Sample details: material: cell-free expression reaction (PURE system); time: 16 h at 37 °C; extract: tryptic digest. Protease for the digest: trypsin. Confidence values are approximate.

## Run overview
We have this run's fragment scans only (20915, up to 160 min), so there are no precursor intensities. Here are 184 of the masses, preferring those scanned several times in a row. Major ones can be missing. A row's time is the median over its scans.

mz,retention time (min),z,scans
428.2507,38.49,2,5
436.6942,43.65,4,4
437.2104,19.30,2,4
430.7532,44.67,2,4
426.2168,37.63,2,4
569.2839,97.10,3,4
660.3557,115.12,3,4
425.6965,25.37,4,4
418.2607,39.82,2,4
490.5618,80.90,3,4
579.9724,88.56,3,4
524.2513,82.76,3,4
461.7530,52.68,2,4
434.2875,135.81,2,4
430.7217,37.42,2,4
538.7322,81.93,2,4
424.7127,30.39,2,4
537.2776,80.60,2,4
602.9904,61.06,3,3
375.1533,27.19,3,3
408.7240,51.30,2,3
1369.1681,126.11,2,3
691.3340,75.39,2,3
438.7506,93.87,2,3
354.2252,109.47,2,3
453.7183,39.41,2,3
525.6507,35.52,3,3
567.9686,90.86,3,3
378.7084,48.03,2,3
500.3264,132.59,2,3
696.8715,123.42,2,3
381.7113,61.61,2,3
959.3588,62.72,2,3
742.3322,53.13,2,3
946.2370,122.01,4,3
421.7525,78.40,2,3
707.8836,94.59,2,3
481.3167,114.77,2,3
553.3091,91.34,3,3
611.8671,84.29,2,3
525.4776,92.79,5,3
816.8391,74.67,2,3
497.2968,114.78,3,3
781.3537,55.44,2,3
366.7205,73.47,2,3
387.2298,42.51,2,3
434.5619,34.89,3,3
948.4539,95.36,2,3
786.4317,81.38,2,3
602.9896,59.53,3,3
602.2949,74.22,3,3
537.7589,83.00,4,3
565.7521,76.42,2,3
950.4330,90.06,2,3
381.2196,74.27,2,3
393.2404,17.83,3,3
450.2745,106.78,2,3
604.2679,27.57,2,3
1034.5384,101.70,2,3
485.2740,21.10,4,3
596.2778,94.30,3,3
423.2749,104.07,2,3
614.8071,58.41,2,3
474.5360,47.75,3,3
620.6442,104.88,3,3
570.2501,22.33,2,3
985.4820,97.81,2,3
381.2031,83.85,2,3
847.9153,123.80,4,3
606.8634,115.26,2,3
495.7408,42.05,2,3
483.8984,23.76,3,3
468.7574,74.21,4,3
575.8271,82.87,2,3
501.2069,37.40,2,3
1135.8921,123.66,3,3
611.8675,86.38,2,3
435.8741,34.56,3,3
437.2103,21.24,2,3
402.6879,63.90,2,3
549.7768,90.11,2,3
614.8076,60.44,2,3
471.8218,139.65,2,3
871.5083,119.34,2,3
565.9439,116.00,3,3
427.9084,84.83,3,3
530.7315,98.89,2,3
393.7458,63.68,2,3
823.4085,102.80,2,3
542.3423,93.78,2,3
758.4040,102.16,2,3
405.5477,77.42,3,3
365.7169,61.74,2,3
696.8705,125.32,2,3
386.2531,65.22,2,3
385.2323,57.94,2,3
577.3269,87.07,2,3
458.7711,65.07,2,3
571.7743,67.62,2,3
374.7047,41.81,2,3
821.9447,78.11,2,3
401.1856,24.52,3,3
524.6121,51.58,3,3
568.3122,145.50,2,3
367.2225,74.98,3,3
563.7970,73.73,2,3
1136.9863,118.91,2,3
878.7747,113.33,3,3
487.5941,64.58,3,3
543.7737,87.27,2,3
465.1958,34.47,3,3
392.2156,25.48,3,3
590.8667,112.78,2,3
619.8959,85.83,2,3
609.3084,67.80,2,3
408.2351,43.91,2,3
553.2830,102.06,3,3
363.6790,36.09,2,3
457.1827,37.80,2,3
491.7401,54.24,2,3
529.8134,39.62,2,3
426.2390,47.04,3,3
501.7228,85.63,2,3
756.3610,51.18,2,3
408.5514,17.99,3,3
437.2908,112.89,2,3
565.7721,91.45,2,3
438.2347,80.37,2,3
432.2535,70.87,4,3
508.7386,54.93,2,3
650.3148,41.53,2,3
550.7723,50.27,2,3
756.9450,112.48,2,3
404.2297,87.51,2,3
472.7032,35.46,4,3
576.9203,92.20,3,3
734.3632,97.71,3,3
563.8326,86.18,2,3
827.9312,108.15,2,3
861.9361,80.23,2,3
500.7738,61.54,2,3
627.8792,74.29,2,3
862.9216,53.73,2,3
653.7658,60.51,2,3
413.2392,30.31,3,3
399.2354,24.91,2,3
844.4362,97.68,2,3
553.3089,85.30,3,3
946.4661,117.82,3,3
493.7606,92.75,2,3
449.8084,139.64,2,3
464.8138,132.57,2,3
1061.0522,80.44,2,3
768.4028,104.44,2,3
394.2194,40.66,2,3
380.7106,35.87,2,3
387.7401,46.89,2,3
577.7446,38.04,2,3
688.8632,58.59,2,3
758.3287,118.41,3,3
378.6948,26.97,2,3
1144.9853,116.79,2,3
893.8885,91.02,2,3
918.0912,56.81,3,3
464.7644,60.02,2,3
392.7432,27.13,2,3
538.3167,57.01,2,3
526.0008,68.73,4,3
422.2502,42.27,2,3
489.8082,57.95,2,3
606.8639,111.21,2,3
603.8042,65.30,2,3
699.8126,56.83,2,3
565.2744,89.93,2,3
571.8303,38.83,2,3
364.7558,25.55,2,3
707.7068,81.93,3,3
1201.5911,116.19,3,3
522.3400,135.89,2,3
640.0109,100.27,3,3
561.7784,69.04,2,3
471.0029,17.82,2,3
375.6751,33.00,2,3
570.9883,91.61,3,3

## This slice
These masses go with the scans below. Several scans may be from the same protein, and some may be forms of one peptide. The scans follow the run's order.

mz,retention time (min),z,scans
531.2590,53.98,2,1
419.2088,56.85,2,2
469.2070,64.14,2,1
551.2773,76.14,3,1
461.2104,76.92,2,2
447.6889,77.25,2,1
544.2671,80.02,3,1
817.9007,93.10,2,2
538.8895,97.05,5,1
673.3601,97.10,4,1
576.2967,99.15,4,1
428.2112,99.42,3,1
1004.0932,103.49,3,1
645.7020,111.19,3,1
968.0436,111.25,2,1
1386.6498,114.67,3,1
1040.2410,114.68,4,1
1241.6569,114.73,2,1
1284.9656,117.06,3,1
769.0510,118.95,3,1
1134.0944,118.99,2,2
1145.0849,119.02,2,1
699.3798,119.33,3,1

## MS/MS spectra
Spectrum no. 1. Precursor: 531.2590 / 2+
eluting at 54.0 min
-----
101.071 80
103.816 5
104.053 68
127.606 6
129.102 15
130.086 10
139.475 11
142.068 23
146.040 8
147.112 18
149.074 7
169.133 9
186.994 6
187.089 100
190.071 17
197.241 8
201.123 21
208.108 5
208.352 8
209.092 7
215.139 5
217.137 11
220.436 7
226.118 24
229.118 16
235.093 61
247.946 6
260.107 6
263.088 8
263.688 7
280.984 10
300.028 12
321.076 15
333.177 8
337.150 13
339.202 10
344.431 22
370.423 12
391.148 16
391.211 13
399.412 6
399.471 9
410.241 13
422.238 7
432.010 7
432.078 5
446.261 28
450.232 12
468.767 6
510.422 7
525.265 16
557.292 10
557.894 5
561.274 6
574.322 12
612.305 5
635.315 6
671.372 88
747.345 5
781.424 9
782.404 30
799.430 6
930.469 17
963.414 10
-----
Rank 1: MMQPQLADK
How sure: confident
Source protein: Valine--tRNA ligase (valS, P07118, Escherichia coli)
Ion assignments:
ion	m/z
imm. Q	101.071
imm. M	104.053
y1-H2O	129.102
y1-NH3	130.086
y1	147.112
a2	235.093
b2	263.088
y3	333.177
int PQL	339.202
b3	391.148
y7-H2O++	391.211
int PQLA	410.241
y4	446.261
int PQLAD	525.265
y5-NH3	557.292
y5	574.322
y6	671.372
y7-H2O	781.424
y7-NH3	782.404
y7	799.430
y8	930.469

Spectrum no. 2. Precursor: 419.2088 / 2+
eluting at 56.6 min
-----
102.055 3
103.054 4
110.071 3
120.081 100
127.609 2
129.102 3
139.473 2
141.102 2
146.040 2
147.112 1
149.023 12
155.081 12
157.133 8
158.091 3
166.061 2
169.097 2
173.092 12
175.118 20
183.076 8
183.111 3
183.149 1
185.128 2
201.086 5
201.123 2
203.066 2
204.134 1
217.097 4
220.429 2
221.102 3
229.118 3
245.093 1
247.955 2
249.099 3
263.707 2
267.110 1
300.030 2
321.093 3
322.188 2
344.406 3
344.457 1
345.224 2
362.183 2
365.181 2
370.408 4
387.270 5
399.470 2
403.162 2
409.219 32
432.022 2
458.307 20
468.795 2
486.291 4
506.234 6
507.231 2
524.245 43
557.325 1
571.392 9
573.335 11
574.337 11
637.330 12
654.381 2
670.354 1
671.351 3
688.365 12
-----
Rank 1: EALDSFR
How sure: confident
Source protein: Valine--tRNA ligase (valS, P07118, Escherichia coli)
Ion assignments:
ion	m/z
a1	102.055
imm. F	120.081
int AL-CO	157.133
y1-NH3	158.091
a2	173.092
y1	175.118
b2-H2O	183.076
int AL	185.128
b2	201.086
int LD-CO	201.123
int DS	203.066
int LD	229.118
y2	322.188
y3	409.219
y4-H2O	506.234
y4	524.245
y5	637.330

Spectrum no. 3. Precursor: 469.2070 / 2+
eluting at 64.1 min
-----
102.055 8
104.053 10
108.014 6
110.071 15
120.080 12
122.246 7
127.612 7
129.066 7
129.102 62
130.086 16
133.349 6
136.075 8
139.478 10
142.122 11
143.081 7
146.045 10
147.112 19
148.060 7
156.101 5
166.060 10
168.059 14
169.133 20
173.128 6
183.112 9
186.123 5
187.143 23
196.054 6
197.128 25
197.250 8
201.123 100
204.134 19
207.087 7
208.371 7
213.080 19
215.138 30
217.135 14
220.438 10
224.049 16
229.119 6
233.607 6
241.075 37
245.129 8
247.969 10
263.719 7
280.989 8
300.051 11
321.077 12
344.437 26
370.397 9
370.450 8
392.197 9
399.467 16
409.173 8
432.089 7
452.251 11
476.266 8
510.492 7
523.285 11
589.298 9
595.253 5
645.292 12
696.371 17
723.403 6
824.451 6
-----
Rank 1: DINWDM(ox)K
How sure: confident
Source protein: Valine--tRNA ligase (valS, P07118, Escherichia coli)
Ion assignments:
ion	m/z
imm. M	104.053
y1-H2O	129.102
y1-NH3	130.086
y1	147.112
a2	201.123
b2	229.119
y3	409.173
y4	595.253

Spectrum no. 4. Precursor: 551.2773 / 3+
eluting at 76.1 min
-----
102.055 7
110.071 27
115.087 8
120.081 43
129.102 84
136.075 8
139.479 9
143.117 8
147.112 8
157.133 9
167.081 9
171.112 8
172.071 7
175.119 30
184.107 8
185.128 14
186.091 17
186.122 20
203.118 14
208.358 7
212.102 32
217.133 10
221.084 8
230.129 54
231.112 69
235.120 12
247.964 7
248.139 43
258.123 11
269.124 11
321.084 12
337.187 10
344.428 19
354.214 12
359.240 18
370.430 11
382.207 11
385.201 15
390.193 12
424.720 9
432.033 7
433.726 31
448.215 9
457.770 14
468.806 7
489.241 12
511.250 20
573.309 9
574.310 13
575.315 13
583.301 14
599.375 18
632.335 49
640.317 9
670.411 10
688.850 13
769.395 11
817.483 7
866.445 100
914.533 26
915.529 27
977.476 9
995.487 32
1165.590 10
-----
Rank 1: QFPNGIEPHGTDALR
How sure: confident
Source protein: Valine--tRNA ligase (valS, P07118, Escherichia coli)
Ion assignments:
ion	m/z
imm. E	102.055
imm. H	110.071
imm. F	120.081
int GI-CO	143.117
int AL-CO	157.133
int GI	171.112
int NG	172.071
y1	175.119
int PN-CO	184.107
int AL	185.128
int PN	212.102
int PH	235.120
a2	248.139
b2-H2O	258.123
int PNG	269.124
y3	359.240
int PNGI	382.207
y7++	385.201
y8-H2O++	424.720
y8++	433.726
y9-H2O++	489.241
int PNGIE	511.250
y5	575.315
y11++	583.301
y6	632.335
y12++	640.317
y13++	688.850
y7	769.395
y8	866.445
y9-H2O	977.476
y9	995.487
y11	1165.590

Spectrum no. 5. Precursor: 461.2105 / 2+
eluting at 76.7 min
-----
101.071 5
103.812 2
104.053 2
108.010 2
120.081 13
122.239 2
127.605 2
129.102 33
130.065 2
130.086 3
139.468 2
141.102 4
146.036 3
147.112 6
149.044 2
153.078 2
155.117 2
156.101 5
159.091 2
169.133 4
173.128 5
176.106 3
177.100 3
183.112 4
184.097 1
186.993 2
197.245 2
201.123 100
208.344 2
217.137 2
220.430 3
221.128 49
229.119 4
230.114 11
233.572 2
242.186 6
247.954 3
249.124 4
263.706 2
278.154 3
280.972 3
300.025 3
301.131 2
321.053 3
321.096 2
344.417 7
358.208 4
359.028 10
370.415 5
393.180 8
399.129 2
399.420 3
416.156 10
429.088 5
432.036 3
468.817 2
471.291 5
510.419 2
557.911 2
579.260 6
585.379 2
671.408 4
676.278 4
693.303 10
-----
Compared with scan 3, the neutral mass is about 15.99 Da lighter. Recurring here: that scan's b2 and y1. Shifted by that mass: that scan's y3 to 393.180, y4 to 579.260.
Rank 1: DINWDMK
How sure: confident
Source protein: Valine--tRNA ligase (valS, P07118, Escherichia coli)
Ion assignments:
ion	m/z
imm. M	104.053
y1-H2O	129.102
y1-NH3	130.086
y1	147.112
imm. W	159.091
a2	201.123
b2	229.119
y2	278.154
y3	393.180
int NWD	416.156
y4	579.260
y5-NH3	676.278
y5	693.303

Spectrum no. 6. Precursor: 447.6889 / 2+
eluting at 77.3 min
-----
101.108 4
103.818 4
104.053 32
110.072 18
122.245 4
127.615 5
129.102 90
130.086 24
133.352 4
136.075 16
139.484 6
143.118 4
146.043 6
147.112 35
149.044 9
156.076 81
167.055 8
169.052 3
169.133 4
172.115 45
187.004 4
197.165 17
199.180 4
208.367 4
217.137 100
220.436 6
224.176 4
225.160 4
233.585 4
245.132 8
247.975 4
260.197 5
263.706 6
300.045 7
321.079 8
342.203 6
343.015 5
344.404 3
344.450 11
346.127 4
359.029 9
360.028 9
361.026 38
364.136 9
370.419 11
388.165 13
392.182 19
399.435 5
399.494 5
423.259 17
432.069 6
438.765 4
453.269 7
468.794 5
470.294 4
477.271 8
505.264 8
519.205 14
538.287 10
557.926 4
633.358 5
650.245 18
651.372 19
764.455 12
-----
Rank 1: MIMMTMH
How sure: probable
Source protein: Valine--tRNA ligase (valS, P07118, Escherichia coli)
Ion assignments:
ion	m/z
imm. M	104.053
imm. H	110.072
y1	156.076
a2	217.137
b2	245.132
int MMT-H2O	346.127
int MMT	364.136
y3	388.165
y4	519.205
y5	650.245

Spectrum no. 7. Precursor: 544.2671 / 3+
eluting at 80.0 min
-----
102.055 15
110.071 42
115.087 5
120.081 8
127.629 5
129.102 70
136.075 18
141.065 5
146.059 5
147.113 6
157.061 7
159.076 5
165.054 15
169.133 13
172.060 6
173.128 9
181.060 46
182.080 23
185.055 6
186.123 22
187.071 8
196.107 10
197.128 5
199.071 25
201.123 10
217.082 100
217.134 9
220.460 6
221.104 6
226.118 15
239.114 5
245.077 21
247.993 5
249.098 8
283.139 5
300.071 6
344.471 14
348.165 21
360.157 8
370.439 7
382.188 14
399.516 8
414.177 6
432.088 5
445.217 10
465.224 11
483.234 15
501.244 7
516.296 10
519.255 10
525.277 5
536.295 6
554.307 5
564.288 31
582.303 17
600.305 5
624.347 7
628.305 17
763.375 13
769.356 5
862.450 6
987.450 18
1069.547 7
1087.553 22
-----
Rank 1: DENGKPQVPFHTVY
How sure: confident
Source protein: Valine--tRNA ligase (valS, P07118, Escherichia coli)
Ion assignments:
ion	m/z
imm. E	102.055
imm. H	110.071
imm. F	120.081
imm. Y	136.075
y1	182.080
a2	217.082
b2	245.077
y6++	382.188
b9++	483.234
y4-H2O	501.244
y4	519.255
int PFHTV	582.303
y6	763.375
b7	769.356
y7	862.450
y9-H2O	1069.547
y9	1087.553

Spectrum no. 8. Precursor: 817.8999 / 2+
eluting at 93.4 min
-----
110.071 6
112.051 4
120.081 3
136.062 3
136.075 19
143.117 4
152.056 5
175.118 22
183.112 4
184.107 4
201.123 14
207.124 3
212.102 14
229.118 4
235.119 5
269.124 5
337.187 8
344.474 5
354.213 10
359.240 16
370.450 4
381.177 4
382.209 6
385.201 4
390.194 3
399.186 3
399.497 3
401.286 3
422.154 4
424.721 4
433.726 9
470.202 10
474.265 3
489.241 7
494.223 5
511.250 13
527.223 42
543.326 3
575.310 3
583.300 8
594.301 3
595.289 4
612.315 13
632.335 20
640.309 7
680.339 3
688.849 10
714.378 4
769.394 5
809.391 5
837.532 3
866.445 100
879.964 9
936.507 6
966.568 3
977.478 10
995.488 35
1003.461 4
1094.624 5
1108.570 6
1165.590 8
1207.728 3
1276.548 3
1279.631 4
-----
Compared with scan 4, the neutral mass is about 17.02 Da lighter. Shared peaks include scan 4's y7, y7++, y8, y8++, y9, y11, y11++ and y13++.
Rank 1: (pyro)-QFPNGIEPHGTDALR
How sure: confident
Source protein: Valine--tRNA ligase (valS, P07118, Escherichia coli)
Ion assignments:
ion	m/z
imm. H	110.071
imm. F	120.081
y1	175.118
int PN-CO	184.107
int PH-CO	207.124
int PN	212.102
int PH	235.119
int PNG	269.124
y3	359.240
int PNGI	382.209
y7++	385.201
y8-H2O++	424.721
y8++	433.726
b4	470.202
y4	474.265
y9-H2O++	489.241
int PNGIE	511.250
b5	527.223
y5	575.310
y11++	583.300
a6	612.315
y6	632.335
b6	640.309
y13-NH3++	680.339
y13++	688.849
y7	769.394
p-NH3++	809.391
y8	866.445
y9-H2O	977.478
y9	995.488
b9	1003.461
y10	1108.570
y11	1165.590
b12	1276.548
y12	1279.631

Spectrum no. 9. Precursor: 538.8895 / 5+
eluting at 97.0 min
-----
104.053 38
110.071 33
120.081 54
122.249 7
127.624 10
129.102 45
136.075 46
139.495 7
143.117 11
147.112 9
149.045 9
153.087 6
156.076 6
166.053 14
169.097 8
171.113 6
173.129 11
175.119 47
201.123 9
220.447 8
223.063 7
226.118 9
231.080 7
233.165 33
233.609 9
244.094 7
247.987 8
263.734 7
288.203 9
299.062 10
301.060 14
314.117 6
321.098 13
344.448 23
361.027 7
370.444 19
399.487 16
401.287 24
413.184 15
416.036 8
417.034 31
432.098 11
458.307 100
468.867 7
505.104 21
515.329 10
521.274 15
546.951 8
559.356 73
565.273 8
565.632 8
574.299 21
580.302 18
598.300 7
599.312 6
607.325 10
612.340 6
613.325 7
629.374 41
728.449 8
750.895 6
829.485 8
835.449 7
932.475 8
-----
Rank 1: FIKDENGKPQVPFHTVYMTGLIR
How sure: probable
Source protein: Valine--tRNA ligase (valS, P07118, Escherichia coli)
Ion assignments:
ion	m/z
imm. M	104.053
imm. H	110.071
imm. F	120.081
imm. Y	136.075
int GL-CO	143.117
int GL	171.113
int TV-CO	173.129
y1	175.119
int TV	201.123
int PQ	226.118
a2	233.165
int EN	244.094
y2	288.203
y3	401.287
y4	458.307
y5	559.356
b15+++	580.302
b16+++	613.325
b13++	750.895
y7-H2O	835.449
b8	932.475

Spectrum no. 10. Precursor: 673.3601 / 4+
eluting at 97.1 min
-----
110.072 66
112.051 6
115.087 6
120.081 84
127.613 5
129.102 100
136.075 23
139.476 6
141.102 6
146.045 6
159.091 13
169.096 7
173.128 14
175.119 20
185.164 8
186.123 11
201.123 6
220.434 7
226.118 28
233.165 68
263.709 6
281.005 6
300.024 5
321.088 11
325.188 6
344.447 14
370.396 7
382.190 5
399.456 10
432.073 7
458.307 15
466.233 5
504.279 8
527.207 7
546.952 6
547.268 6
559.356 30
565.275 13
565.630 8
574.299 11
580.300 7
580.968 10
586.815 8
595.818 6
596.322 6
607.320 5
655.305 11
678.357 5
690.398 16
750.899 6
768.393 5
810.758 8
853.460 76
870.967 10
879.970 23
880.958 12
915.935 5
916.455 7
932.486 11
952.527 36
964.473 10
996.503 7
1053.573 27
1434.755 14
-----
The same neutral mass as scan 9, in a different charge state and at about the same time. The peaks in common include that scan's b8, b13++, b15+++, y1, y4 and y5.
Rank 1: FIKDENGKPQVPFHTVYMTGLIR
How sure: confident
Source protein: Valine--tRNA ligase (valS, P07118, Escherichia coli)
Ion assignments:
ion	m/z
imm. H	110.072
imm. F	120.081
imm. Y	136.075
int TV-CO	173.128
y1	175.119
b3-H2O++	186.123
int TV	201.123
int PQ	226.118
a2	233.165
int PQV	325.188
int PFH	382.190
y4	458.307
b4	504.279
y5	559.356
b15+++	580.300
y10-H2O++	586.815
y10++	595.818
y10++ isotope	596.322
y6	690.398
b13++	750.899
y21+++	810.758
y7	853.460
y15-H2O++	870.967
y15++	879.970
b8	932.486
y8	952.527
y9	1053.573
y12	1434.755

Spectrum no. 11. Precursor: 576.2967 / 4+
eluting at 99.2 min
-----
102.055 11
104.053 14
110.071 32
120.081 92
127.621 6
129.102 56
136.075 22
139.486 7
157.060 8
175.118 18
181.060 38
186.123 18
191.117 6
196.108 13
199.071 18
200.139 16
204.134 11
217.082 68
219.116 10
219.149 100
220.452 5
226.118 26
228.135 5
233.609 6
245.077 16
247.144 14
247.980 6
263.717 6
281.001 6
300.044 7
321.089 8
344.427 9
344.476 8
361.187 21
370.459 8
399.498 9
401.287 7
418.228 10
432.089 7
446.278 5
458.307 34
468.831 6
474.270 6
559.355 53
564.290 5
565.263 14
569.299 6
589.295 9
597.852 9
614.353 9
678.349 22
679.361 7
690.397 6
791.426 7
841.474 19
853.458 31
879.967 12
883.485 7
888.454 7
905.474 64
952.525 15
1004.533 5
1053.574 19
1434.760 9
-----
Against scan 9, the neutral mass is about 388.25 Da lighter. The peaks in common include that scan's y1, y3, y4 and y5.
Rank 1: DENGKPQVPFHTVYMTGLIR
How sure: confident
Source protein: Valine--tRNA ligase (valS, P07118, Escherichia coli)
Ion assignments:
ion	m/z
imm. E	102.055
imm. M	104.053
imm. H	110.071
imm. F	120.081
imm. Y	136.075
y1	175.118
int GK	186.123
int QV-CO	200.139
a2	217.082
int PQ	226.118
int QV	228.135
b2	245.077
y3	401.287
y7-H2O++	418.228
y4	458.307
y5	559.355
y6	690.397
y7	853.458
y15++	879.967
y8	952.525
y9	1053.574
y12	1434.760
Further peaks fit a co-eluting peptide: FVNILM(ox)VDGK (2+), giving y2 204.134, b2 247.144, b3 361.187, b4 474.270, y5 565.263, y6 678.349, y7 791.426, y8 905.474

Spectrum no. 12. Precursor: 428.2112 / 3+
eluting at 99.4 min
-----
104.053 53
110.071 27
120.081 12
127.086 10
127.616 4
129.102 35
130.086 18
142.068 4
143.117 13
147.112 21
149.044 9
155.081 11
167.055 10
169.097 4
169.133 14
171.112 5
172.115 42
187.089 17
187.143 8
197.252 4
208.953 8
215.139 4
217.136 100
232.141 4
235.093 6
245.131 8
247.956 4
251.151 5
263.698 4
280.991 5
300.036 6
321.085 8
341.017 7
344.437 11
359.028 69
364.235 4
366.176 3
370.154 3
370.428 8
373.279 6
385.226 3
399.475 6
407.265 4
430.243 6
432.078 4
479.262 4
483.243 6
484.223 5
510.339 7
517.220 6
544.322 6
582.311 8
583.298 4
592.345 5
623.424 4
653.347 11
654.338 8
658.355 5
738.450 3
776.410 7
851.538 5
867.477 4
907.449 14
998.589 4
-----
Against scan 6, this peptide measures about 388.25 Da heavier. The peaks in common include that scan's b2. Moved by the same mass: scan 6's y1 to 544.322 (y4 here), y3 to 776.410 (y6 here), y4 to 907.449 (y7 here).
Rank 1: MIMMTMHFIK
How sure: confident
Source protein: Valine--tRNA ligase (valS, P07118, Escherichia coli)
Ion assignments:
ion	m/z
imm. M	104.053
imm. H	110.071
imm. F	120.081
y1-H2O	129.102
y1-NH3	130.086
y1	147.112
a2	217.136
b2	245.131
int TMH	370.154
y3	407.265
int TMHF	517.220
y4	544.322
y6	776.410
y7	907.449
Further peaks fit a co-eluting peptide: KGPFIDLHLLK (3+), giving y3 373.279, b4 430.243, y4 510.339, y5 623.424, b6 658.355, y6 738.450

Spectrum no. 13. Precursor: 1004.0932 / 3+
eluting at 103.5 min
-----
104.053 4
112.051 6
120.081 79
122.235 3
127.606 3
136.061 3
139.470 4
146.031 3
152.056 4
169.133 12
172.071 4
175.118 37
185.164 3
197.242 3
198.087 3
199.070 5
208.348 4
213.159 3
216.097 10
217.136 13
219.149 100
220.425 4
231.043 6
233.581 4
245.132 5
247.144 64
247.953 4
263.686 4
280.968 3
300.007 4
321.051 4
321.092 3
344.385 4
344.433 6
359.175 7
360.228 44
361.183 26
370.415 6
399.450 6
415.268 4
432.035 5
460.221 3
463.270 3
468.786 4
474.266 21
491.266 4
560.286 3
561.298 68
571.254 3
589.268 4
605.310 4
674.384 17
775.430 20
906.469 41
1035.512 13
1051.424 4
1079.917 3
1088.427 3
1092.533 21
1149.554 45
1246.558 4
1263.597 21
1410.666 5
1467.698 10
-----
Rank 1: FVLMNTEGQDC(gsh)GFNGGEMTLSLADR
How sure: likely
Source protein: Valine--tRNA ligase (valS, P07118, Escherichia coli), if the peptide is right
Ion assignments:
ion	m/z
imm. M	104.053
imm. F	120.081
int NG	172.071
y1	175.118
int VL-CO	185.164
int NT-H2O	198.087
int VL	213.159
int NT	216.097
int LM-CO	217.136
a2	219.149
int LM	245.132
b2	247.144
int LMN	359.175
b3	360.228
y3	361.183
int LMNT	460.221
a4	463.270
y4	474.266
b4	491.266
y5	561.298
b5	605.310
y6	674.384
y7	775.430
y8	906.469
y9	1035.512
y17-NH3++	1051.424
y18-NH3++	1079.917
y10	1092.533
y11	1149.554
y12	1263.597
y13	1410.666
y14	1467.698

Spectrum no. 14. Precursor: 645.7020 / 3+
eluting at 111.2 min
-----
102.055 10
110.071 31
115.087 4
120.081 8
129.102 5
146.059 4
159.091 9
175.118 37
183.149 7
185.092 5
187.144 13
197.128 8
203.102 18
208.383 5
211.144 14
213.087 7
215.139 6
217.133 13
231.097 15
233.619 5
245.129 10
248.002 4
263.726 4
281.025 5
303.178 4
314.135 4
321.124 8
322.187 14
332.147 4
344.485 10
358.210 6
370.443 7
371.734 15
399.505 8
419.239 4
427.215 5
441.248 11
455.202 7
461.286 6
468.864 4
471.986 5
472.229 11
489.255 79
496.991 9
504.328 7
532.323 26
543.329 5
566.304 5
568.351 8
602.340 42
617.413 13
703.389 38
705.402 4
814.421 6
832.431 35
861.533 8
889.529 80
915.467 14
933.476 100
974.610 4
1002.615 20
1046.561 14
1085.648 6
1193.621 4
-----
Rank 1: LAHPIIPFITETIWQR
How sure: confident
Source protein: Valine--tRNA ligase (valS, P07118, Escherichia coli)
Ion assignments:
ion	m/z
imm. E	102.055
imm. H	110.071
imm. F	120.081
imm. W	159.091
y1	175.118
int PI-CO	183.149
int IT-CO	187.144
int IT-H2O	197.128
int TE-CO	203.102
int PI	211.144
int TE-H2O	213.087
int IT	215.139
int TE	231.097
y3++	245.129
y2	303.178
int TET-H2O	314.135
b3	322.187
int TET	332.147
int IPF	358.210
b7++	371.734
b4	419.239
int HPII	461.286
y3-NH3	472.229
y3	489.255
a5	504.328
b5	532.323
b10-H2O++	543.329
int PIIPF	568.351
y4	602.340
y5	703.389
y6-H2O	814.421
y6	832.431
a8	861.533
b8	889.529
y7-H2O	915.467
y7	933.476
b9	1002.615
y8	1046.561
b10-H2O	1085.648
y9	1193.621

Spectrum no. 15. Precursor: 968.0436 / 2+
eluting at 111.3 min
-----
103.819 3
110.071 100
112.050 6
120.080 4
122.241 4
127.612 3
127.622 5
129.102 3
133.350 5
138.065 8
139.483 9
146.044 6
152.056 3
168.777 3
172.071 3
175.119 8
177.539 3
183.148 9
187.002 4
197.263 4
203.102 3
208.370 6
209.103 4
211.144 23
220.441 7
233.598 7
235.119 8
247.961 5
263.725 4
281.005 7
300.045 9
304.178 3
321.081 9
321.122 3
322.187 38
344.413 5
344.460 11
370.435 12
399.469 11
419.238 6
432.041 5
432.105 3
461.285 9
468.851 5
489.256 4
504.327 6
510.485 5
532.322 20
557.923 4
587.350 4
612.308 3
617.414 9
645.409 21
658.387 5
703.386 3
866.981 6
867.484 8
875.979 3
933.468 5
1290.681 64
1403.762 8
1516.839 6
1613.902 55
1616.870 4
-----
Same neutral mass as scan 14, in a different charge state and at about the same time. Recurring here: scan 14's b3, b4, b5, y1, y3, y5 and y7.
Rank 1: LAHPIIPFITETIWQR
How sure: confident
Source protein: Valine--tRNA ligase (valS, P07118, Escherichia coli)
Ion assignments:
ion	m/z
imm. H	110.071
imm. F	120.080
y1	175.119
int PI-CO	183.148
int AH	209.103
int PI	211.144
int HP	235.119
b3-H2O	304.178
b3	322.187
b4	419.238
int HPII	461.285
y3	489.256
a5	504.327
b5	532.322
a6	617.414
b6	645.409
y5	703.386
y14-H2O++	866.981
y14-H2O++ isotope	867.484
y14++	875.979
y7	933.468
y10	1290.681
y11	1403.762
y12	1516.839
y13	1613.902

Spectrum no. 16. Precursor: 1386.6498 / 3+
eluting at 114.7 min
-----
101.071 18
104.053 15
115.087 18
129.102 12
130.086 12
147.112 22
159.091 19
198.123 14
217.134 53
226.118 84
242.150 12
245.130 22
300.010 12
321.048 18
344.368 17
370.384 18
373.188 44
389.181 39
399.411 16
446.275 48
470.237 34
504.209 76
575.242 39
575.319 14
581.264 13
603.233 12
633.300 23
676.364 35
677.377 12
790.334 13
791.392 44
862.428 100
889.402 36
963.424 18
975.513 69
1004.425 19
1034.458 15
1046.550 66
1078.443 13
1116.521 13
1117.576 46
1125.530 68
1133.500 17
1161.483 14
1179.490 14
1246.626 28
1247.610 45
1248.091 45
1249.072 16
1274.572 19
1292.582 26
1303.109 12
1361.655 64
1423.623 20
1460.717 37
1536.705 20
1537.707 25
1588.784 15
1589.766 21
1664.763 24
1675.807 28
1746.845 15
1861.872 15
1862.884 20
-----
Rank 1: VLC(gsh)GITADTIMLQPFPQYDASQVDEAALADTEWLK
How sure: likely
Source protein: Valine--tRNA ligase (valS, P07118, Escherichia coli), if the peptide is right
Ion assignments:
ion	m/z
imm. Q	101.071
imm. M	104.053
y1-H2O	129.102
y1-NH3	130.086
y1	147.112
imm. W	159.091
int QP-CO	198.123
int IM-CO	217.134
int QP	226.118
int LQ	242.150
int IM	245.130
int MLQ	373.188
int PQY	389.181
y3	446.275
int QPFP	470.237
int PQYD	504.209
int PQYDA	575.242
y4	575.319
int PFPQY	633.300
y5	676.364
y6	791.392
y7	862.428
b7	963.424
y8	975.513
y9	1046.550
b8	1078.443
y20-H2O++	1116.521
y10	1117.576
y20++	1125.530
b9-H2O	1161.483
b9	1179.490
y11	1246.626
b10-H2O	1274.572
b10	1292.582
y23-NH3++	1303.109
y12	1361.655
b11	1423.623
y13	1460.717
b12	1536.705
b12 isotope	1537.707
y14	1588.784
b13	1664.763
y15	1675.807
y16	1746.845
y17	1861.872
y17 isotope	1862.884

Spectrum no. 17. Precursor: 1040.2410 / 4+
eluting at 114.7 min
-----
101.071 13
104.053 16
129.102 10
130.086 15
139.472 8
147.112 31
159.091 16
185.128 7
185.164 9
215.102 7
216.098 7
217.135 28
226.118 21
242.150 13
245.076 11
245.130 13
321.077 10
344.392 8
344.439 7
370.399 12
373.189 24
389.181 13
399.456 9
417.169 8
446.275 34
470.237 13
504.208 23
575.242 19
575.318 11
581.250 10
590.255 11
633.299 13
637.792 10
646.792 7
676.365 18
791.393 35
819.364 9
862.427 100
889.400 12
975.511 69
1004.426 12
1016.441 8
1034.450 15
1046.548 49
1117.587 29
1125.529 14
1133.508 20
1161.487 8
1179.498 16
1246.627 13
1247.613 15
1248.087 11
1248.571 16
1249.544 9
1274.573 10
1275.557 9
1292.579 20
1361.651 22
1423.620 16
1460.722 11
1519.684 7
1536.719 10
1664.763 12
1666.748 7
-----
Rank 1: VLC(gsh)GITADTIMLQPFPQYDASQVDEAALADTEWLK
How sure: possible
Source protein: Valine--tRNA ligase (valS, P07118, Escherichia coli), if the peptide is right
Ion assignments:
ion	m/z
imm. Q	101.071
imm. M	104.053
y1-H2O	129.102
y1-NH3	130.086
y1	147.112
imm. W	159.091
int AL	185.128
a2	185.164
int VD	215.102
int SQ	216.098
int IM-CO	217.135
int QP	226.118
int LQ	242.150
int DE	245.076
int IM	245.130
int MLQ	373.189
int PQY	389.181
y3	446.275
int QPFP	470.237
int PQYD	504.208
int PQYDA	575.242
y4	575.318
int PFPQY	633.299
y5	676.365
y6	791.393
y7	862.427
y8	975.511
y9	1046.548
y10	1117.587
y20++	1125.529
b9-H2O	1161.487
b9	1179.498
y11	1246.627
b10-H2O	1274.573
b10	1292.579
y12	1361.651
b11	1423.620
y13	1460.722
b12	1536.719
b13	1664.763

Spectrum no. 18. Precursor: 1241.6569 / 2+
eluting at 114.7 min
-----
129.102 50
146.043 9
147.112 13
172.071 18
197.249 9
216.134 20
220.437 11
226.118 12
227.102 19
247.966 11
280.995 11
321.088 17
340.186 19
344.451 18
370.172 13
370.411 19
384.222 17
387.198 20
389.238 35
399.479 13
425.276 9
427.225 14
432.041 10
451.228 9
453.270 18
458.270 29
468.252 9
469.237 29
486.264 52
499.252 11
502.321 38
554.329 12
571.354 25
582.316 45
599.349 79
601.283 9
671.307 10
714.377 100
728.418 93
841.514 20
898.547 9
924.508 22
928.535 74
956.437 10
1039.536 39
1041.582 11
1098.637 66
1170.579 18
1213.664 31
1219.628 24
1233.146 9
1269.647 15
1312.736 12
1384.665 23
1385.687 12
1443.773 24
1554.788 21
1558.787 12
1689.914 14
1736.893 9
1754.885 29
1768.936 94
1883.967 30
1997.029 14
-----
Rank 1: SKGNVIDPLDMVDGISLPELLEK
How sure: confident
Source protein: Valine--tRNA ligase (valS, P07118, Escherichia coli)
Ion assignments:
ion	m/z
y1-H2O	129.102
y1	147.112
int GN	172.071
b2	216.134
int PE	227.102
int LPE	340.186
b4-NH3	370.172
int GNVI	384.222
b4	387.198
y3	389.238
int LPEL	453.270
a5	458.270
b5-H2O	468.252
b5-NH3	469.237
b5	486.264
y4	502.321
a6	571.354
b6-NH3	582.316
b6	599.349
int PLDMVD	671.307
b7	714.377
y6	728.418
b9	924.508
y8	928.535
b10	1039.536
y10	1098.637
b11	1170.579
y11	1213.664
p-NH3++	1233.146
b12	1269.647
y12	1312.736
b13	1384.665
y13	1443.773
b15	1554.788
y14	1558.787
b17-H2O	1736.893
b17	1754.885
y16	1768.936
y17	1883.967
y18	1997.029

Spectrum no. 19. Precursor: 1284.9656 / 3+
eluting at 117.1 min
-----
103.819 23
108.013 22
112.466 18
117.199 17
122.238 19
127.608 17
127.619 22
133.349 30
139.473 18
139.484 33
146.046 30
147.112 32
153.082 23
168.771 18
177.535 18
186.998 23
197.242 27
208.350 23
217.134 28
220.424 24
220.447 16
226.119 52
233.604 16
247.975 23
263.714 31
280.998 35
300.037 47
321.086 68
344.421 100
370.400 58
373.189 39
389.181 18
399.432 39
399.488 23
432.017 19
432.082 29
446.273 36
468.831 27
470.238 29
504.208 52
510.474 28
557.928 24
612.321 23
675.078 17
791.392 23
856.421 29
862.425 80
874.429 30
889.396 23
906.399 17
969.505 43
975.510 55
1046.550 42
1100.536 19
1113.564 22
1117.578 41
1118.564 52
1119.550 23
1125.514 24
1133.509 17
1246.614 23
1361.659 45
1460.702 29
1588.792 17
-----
Rank 1: VLCGITADTIMLQPFPQYDASQVDEAALADTEWLK
How sure: probable
Source protein: Valine--tRNA ligase (valS, P07118, Escherichia coli)
Ion assignments:
ion	m/z
y1	147.112
b4	373.189
int PQY	389.181
y3	446.273
int MLQP	470.238
int PQYD	504.208
y6	791.392
b9-H2O	856.421
y7	862.425
b9	874.429
b10-H2O	969.505
y8	975.510
y9	1046.550
b11-H2O	1100.536
y10	1117.578
b11	1118.564
y20++	1125.514
y11	1246.614
y12	1361.659
y13	1460.702
y14	1588.792

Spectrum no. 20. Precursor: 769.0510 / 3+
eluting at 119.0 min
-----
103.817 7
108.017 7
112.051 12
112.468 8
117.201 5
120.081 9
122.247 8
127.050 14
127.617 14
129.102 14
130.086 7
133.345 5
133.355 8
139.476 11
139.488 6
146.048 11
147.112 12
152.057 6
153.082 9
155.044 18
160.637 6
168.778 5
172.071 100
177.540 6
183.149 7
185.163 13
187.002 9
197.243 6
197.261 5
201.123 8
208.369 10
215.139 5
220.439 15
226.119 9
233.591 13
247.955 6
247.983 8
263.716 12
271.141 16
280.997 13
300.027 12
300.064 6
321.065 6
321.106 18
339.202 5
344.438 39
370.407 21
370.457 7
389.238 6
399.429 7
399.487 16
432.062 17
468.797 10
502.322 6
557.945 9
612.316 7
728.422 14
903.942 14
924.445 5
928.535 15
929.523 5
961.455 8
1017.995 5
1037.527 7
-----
Rank 1: GNVIDPLDMVDGISLPELLEK, carrying a potassium ion in place of a proton (+37.956 Da) at an undetermined site
How sure: possible
Source protein: Valine--tRNA ligase (valS, P07118, Escherichia coli), if the peptide is right
Ion assignments:
ion	m/z
y1-H2O	129.102
y1-NH3	130.086
y1	147.112
b2-NH3	155.044
b2	172.071
b3	271.141
y3	389.238
y4	502.322
y6	728.422
y16++	903.942
y8	928.535
y17++	961.455
y18++	1017.995

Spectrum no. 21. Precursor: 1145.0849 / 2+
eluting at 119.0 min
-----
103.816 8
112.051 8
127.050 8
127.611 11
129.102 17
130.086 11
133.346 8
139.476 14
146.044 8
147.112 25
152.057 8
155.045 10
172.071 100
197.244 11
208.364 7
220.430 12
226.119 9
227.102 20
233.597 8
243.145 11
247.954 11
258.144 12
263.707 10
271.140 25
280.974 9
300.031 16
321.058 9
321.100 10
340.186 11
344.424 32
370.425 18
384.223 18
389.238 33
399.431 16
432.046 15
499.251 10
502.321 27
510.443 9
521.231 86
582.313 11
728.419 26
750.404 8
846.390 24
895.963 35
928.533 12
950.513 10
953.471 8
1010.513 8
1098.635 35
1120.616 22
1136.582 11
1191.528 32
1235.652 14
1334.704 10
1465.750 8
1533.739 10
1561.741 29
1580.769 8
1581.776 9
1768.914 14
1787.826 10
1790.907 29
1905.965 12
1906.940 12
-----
Relative to scan 18, the neutral mass is about 193.14 Da lighter. The peaks in common include scan 18's y1, y3, y4, y6, y8 and y10. Moved by the same mass: scan 18's b13 to 1191.528 (b11 here), b17 to 1561.741 (b15 here).
Rank 1: GNVIDPLDMVDGISLPELLEK, carrying a sodium ion in place of a proton (+21.982 Da) at an undetermined site
How sure: probable
Source protein: Valine--tRNA ligase (valS, P07118, Escherichia coli)
Ion assignments:
ion	m/z
y1-H2O	129.102
y1-NH3	130.086
y1	147.112
b2-NH3	155.045
b2	172.071
int PE	227.102
a3	243.145
y2-H2O	258.144
b3	271.140
int LPE	340.186
b4	384.223
y3	389.238
b5	499.251
y4	502.321
int PELLE	582.313
y6	728.419
y16++	895.963
y8	928.533
y17++	953.471
y10	1098.635
p-NH3++	1136.582
b11	1191.528
y11	1235.652
y12	1334.704
y13	1465.750
b15	1561.741
y14	1580.769
y14 isotope	1581.776
b17	1787.826
y16	1790.907
y17	1905.965

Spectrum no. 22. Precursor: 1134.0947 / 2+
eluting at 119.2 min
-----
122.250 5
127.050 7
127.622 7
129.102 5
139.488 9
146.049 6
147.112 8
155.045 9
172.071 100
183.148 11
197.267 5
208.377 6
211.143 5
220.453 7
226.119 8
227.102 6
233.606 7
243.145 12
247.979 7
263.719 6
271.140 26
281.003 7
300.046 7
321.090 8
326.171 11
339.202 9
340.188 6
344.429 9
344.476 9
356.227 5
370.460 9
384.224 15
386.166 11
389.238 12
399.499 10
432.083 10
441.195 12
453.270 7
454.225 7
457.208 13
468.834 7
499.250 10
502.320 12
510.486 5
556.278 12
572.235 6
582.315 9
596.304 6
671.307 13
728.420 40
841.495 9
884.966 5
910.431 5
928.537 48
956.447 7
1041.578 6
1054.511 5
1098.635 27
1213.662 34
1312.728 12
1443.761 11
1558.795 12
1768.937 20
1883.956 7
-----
Relative to scan 21, the neutral mass is about 21.98 Da lighter. The peaks in common include scan 21's b4, b5, y1, y3, y4, y6, y8 and y10. Moved by the same mass: that scan's y11 to 1213.662, y12 to 1312.728, y13 to 1443.761, y14 to 1558.795, y16 to 1768.937.
Rank 1: GNVIDPLDMVDGISLPELLEK
How sure: confident
Source protein: Valine--tRNA ligase (valS, P07118, Escherichia coli)
Ion assignments:
ion	m/z
y1-H2O	129.102
y1	147.112
b2-NH3	155.045
b2	172.071
int PL-CO	183.148
int PL	211.143
int PE	227.102
a3	243.145
b3	271.140
int IDP	326.171
int LPE	340.188
a4	356.227
b4	384.224
y3	389.238
int DPLD	441.195
int LPEL	453.270
int PLDM	457.208
b5	499.250
y4	502.320
int PLDMV	556.278
int PELLE	582.315
b6	596.304
int PLDMVD	671.307
y6	728.420
y7	841.495
y16++	884.966
y8	928.537
b10	1054.511
y10	1098.635
y11	1213.662
y12	1312.728
y13	1443.761
y14	1558.795
y16	1768.937
y17	1883.956

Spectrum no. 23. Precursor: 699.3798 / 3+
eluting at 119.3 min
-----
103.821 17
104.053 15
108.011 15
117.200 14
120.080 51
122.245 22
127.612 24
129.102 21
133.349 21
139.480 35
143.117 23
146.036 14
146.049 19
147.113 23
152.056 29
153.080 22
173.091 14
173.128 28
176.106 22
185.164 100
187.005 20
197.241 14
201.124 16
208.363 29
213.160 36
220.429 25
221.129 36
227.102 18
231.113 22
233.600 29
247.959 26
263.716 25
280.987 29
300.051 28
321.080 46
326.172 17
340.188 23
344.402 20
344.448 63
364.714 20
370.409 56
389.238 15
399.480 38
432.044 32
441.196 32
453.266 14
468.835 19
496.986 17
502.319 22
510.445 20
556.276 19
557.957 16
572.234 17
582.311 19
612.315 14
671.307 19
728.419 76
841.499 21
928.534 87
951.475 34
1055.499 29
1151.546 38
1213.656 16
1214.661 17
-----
Compared with scan 22, the neutral mass is about 171.06 Da lighter. The peaks in common include scan 22's y1, y3, y4, y6, y7, y8 and y11. Moved by the same mass: scan 22's b4 to 213.160 (b2 here).
Rank 1: VIDPLDMVDGISLPELLEK
How sure: confident
Source protein: Valine--tRNA ligase (valS, P07118, Escherichia coli)
Ion assignments:
ion	m/z
imm. M	104.053
y1-H2O	129.102
y1	147.113
a2	185.164
b2	213.160
int IDP	326.172
int LPE	340.188
y6++	364.714
y3	389.238
int DPLD	441.196
int LPEL	453.266
y4	502.319
int PLDMV	556.276
int PELLE	582.311
int PLDMVD	671.307
y6	728.419
y7	841.499
y8	928.534
b10	1055.499
y11	1213.656
y11 isotope	1214.661

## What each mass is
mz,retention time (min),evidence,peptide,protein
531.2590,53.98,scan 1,MMQPQLADK,valS
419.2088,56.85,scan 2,EALDSFR,valS
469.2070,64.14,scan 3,DINWDM(ox)K,valS
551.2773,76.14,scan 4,QFPNGIEPHGTDALR,valS
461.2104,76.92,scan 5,DINWDMK,valS
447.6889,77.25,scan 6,MIMMTMH,valS
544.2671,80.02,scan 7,DENGKPQVPFHTVY,valS
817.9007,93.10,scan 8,(pyro)-QFPNGIEPHGTDALR,valS
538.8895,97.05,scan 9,FIKDENGKPQVPFHTVYMTGLIR,valS
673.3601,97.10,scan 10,FIKDENGKPQVPFHTVYMTGLIR,valS
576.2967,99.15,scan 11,DENGKPQVPFHTVYMTGLIR,valS
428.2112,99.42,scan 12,MIMMTMHFIK,valS
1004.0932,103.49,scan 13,FVLMNTEGQDC(gsh)GFNGGEMTLSLADR (uncertain),"valS, if the peptide is right"
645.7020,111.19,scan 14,LAHPIIPFITETIWQR,valS
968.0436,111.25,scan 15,LAHPIIPFITETIWQR,valS
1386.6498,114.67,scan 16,VLC(gsh)GITADTIMLQPFPQYDASQVDEAALADTEWLK (uncertain),"valS, if the peptide is right"
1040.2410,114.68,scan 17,VLC(gsh)GITADTIMLQPFPQYDASQVDEAALADTEWLK (only a guess),"valS, if the peptide is right"
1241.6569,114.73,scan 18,SKGNVIDPLDMVDGISLPELLEK,valS
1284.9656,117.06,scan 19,VLCGITADTIMLQPFPQYDASQVDEAALADTEWLK,valS
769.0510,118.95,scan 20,GNVIDPLDMVDGISLPELLEK + a potassium ion in place of a proton (+37.956 Da) (site open) (only a guess),"valS, if the peptide is right"
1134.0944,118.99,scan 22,GNVIDPLDMVDGISLPELLEK,valS
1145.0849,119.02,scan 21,"GNVIDPLDMVDGISLPELLEK plus a sodium ion in place of a proton (+21.982 Da), site not determined",valS
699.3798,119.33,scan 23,VIDPLDMVDGISLPELLEK,valS

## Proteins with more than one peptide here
- Scans 1, 2, 3, 4, 5, 6, 7, 8, 9, 10, 11, 12, 14, 15, 18, 19, 21, 22 and 23: 14 peptides of Valine--tRNA ligase (valS, P07118, Escherichia coli). These scans cover residues 519-548, 558-580, 585-593, 601-615, 627-633, 690-696, 749-764 and 767-801 of its 951 residues. Scans 13, 16, 17 and 20 may belong here too.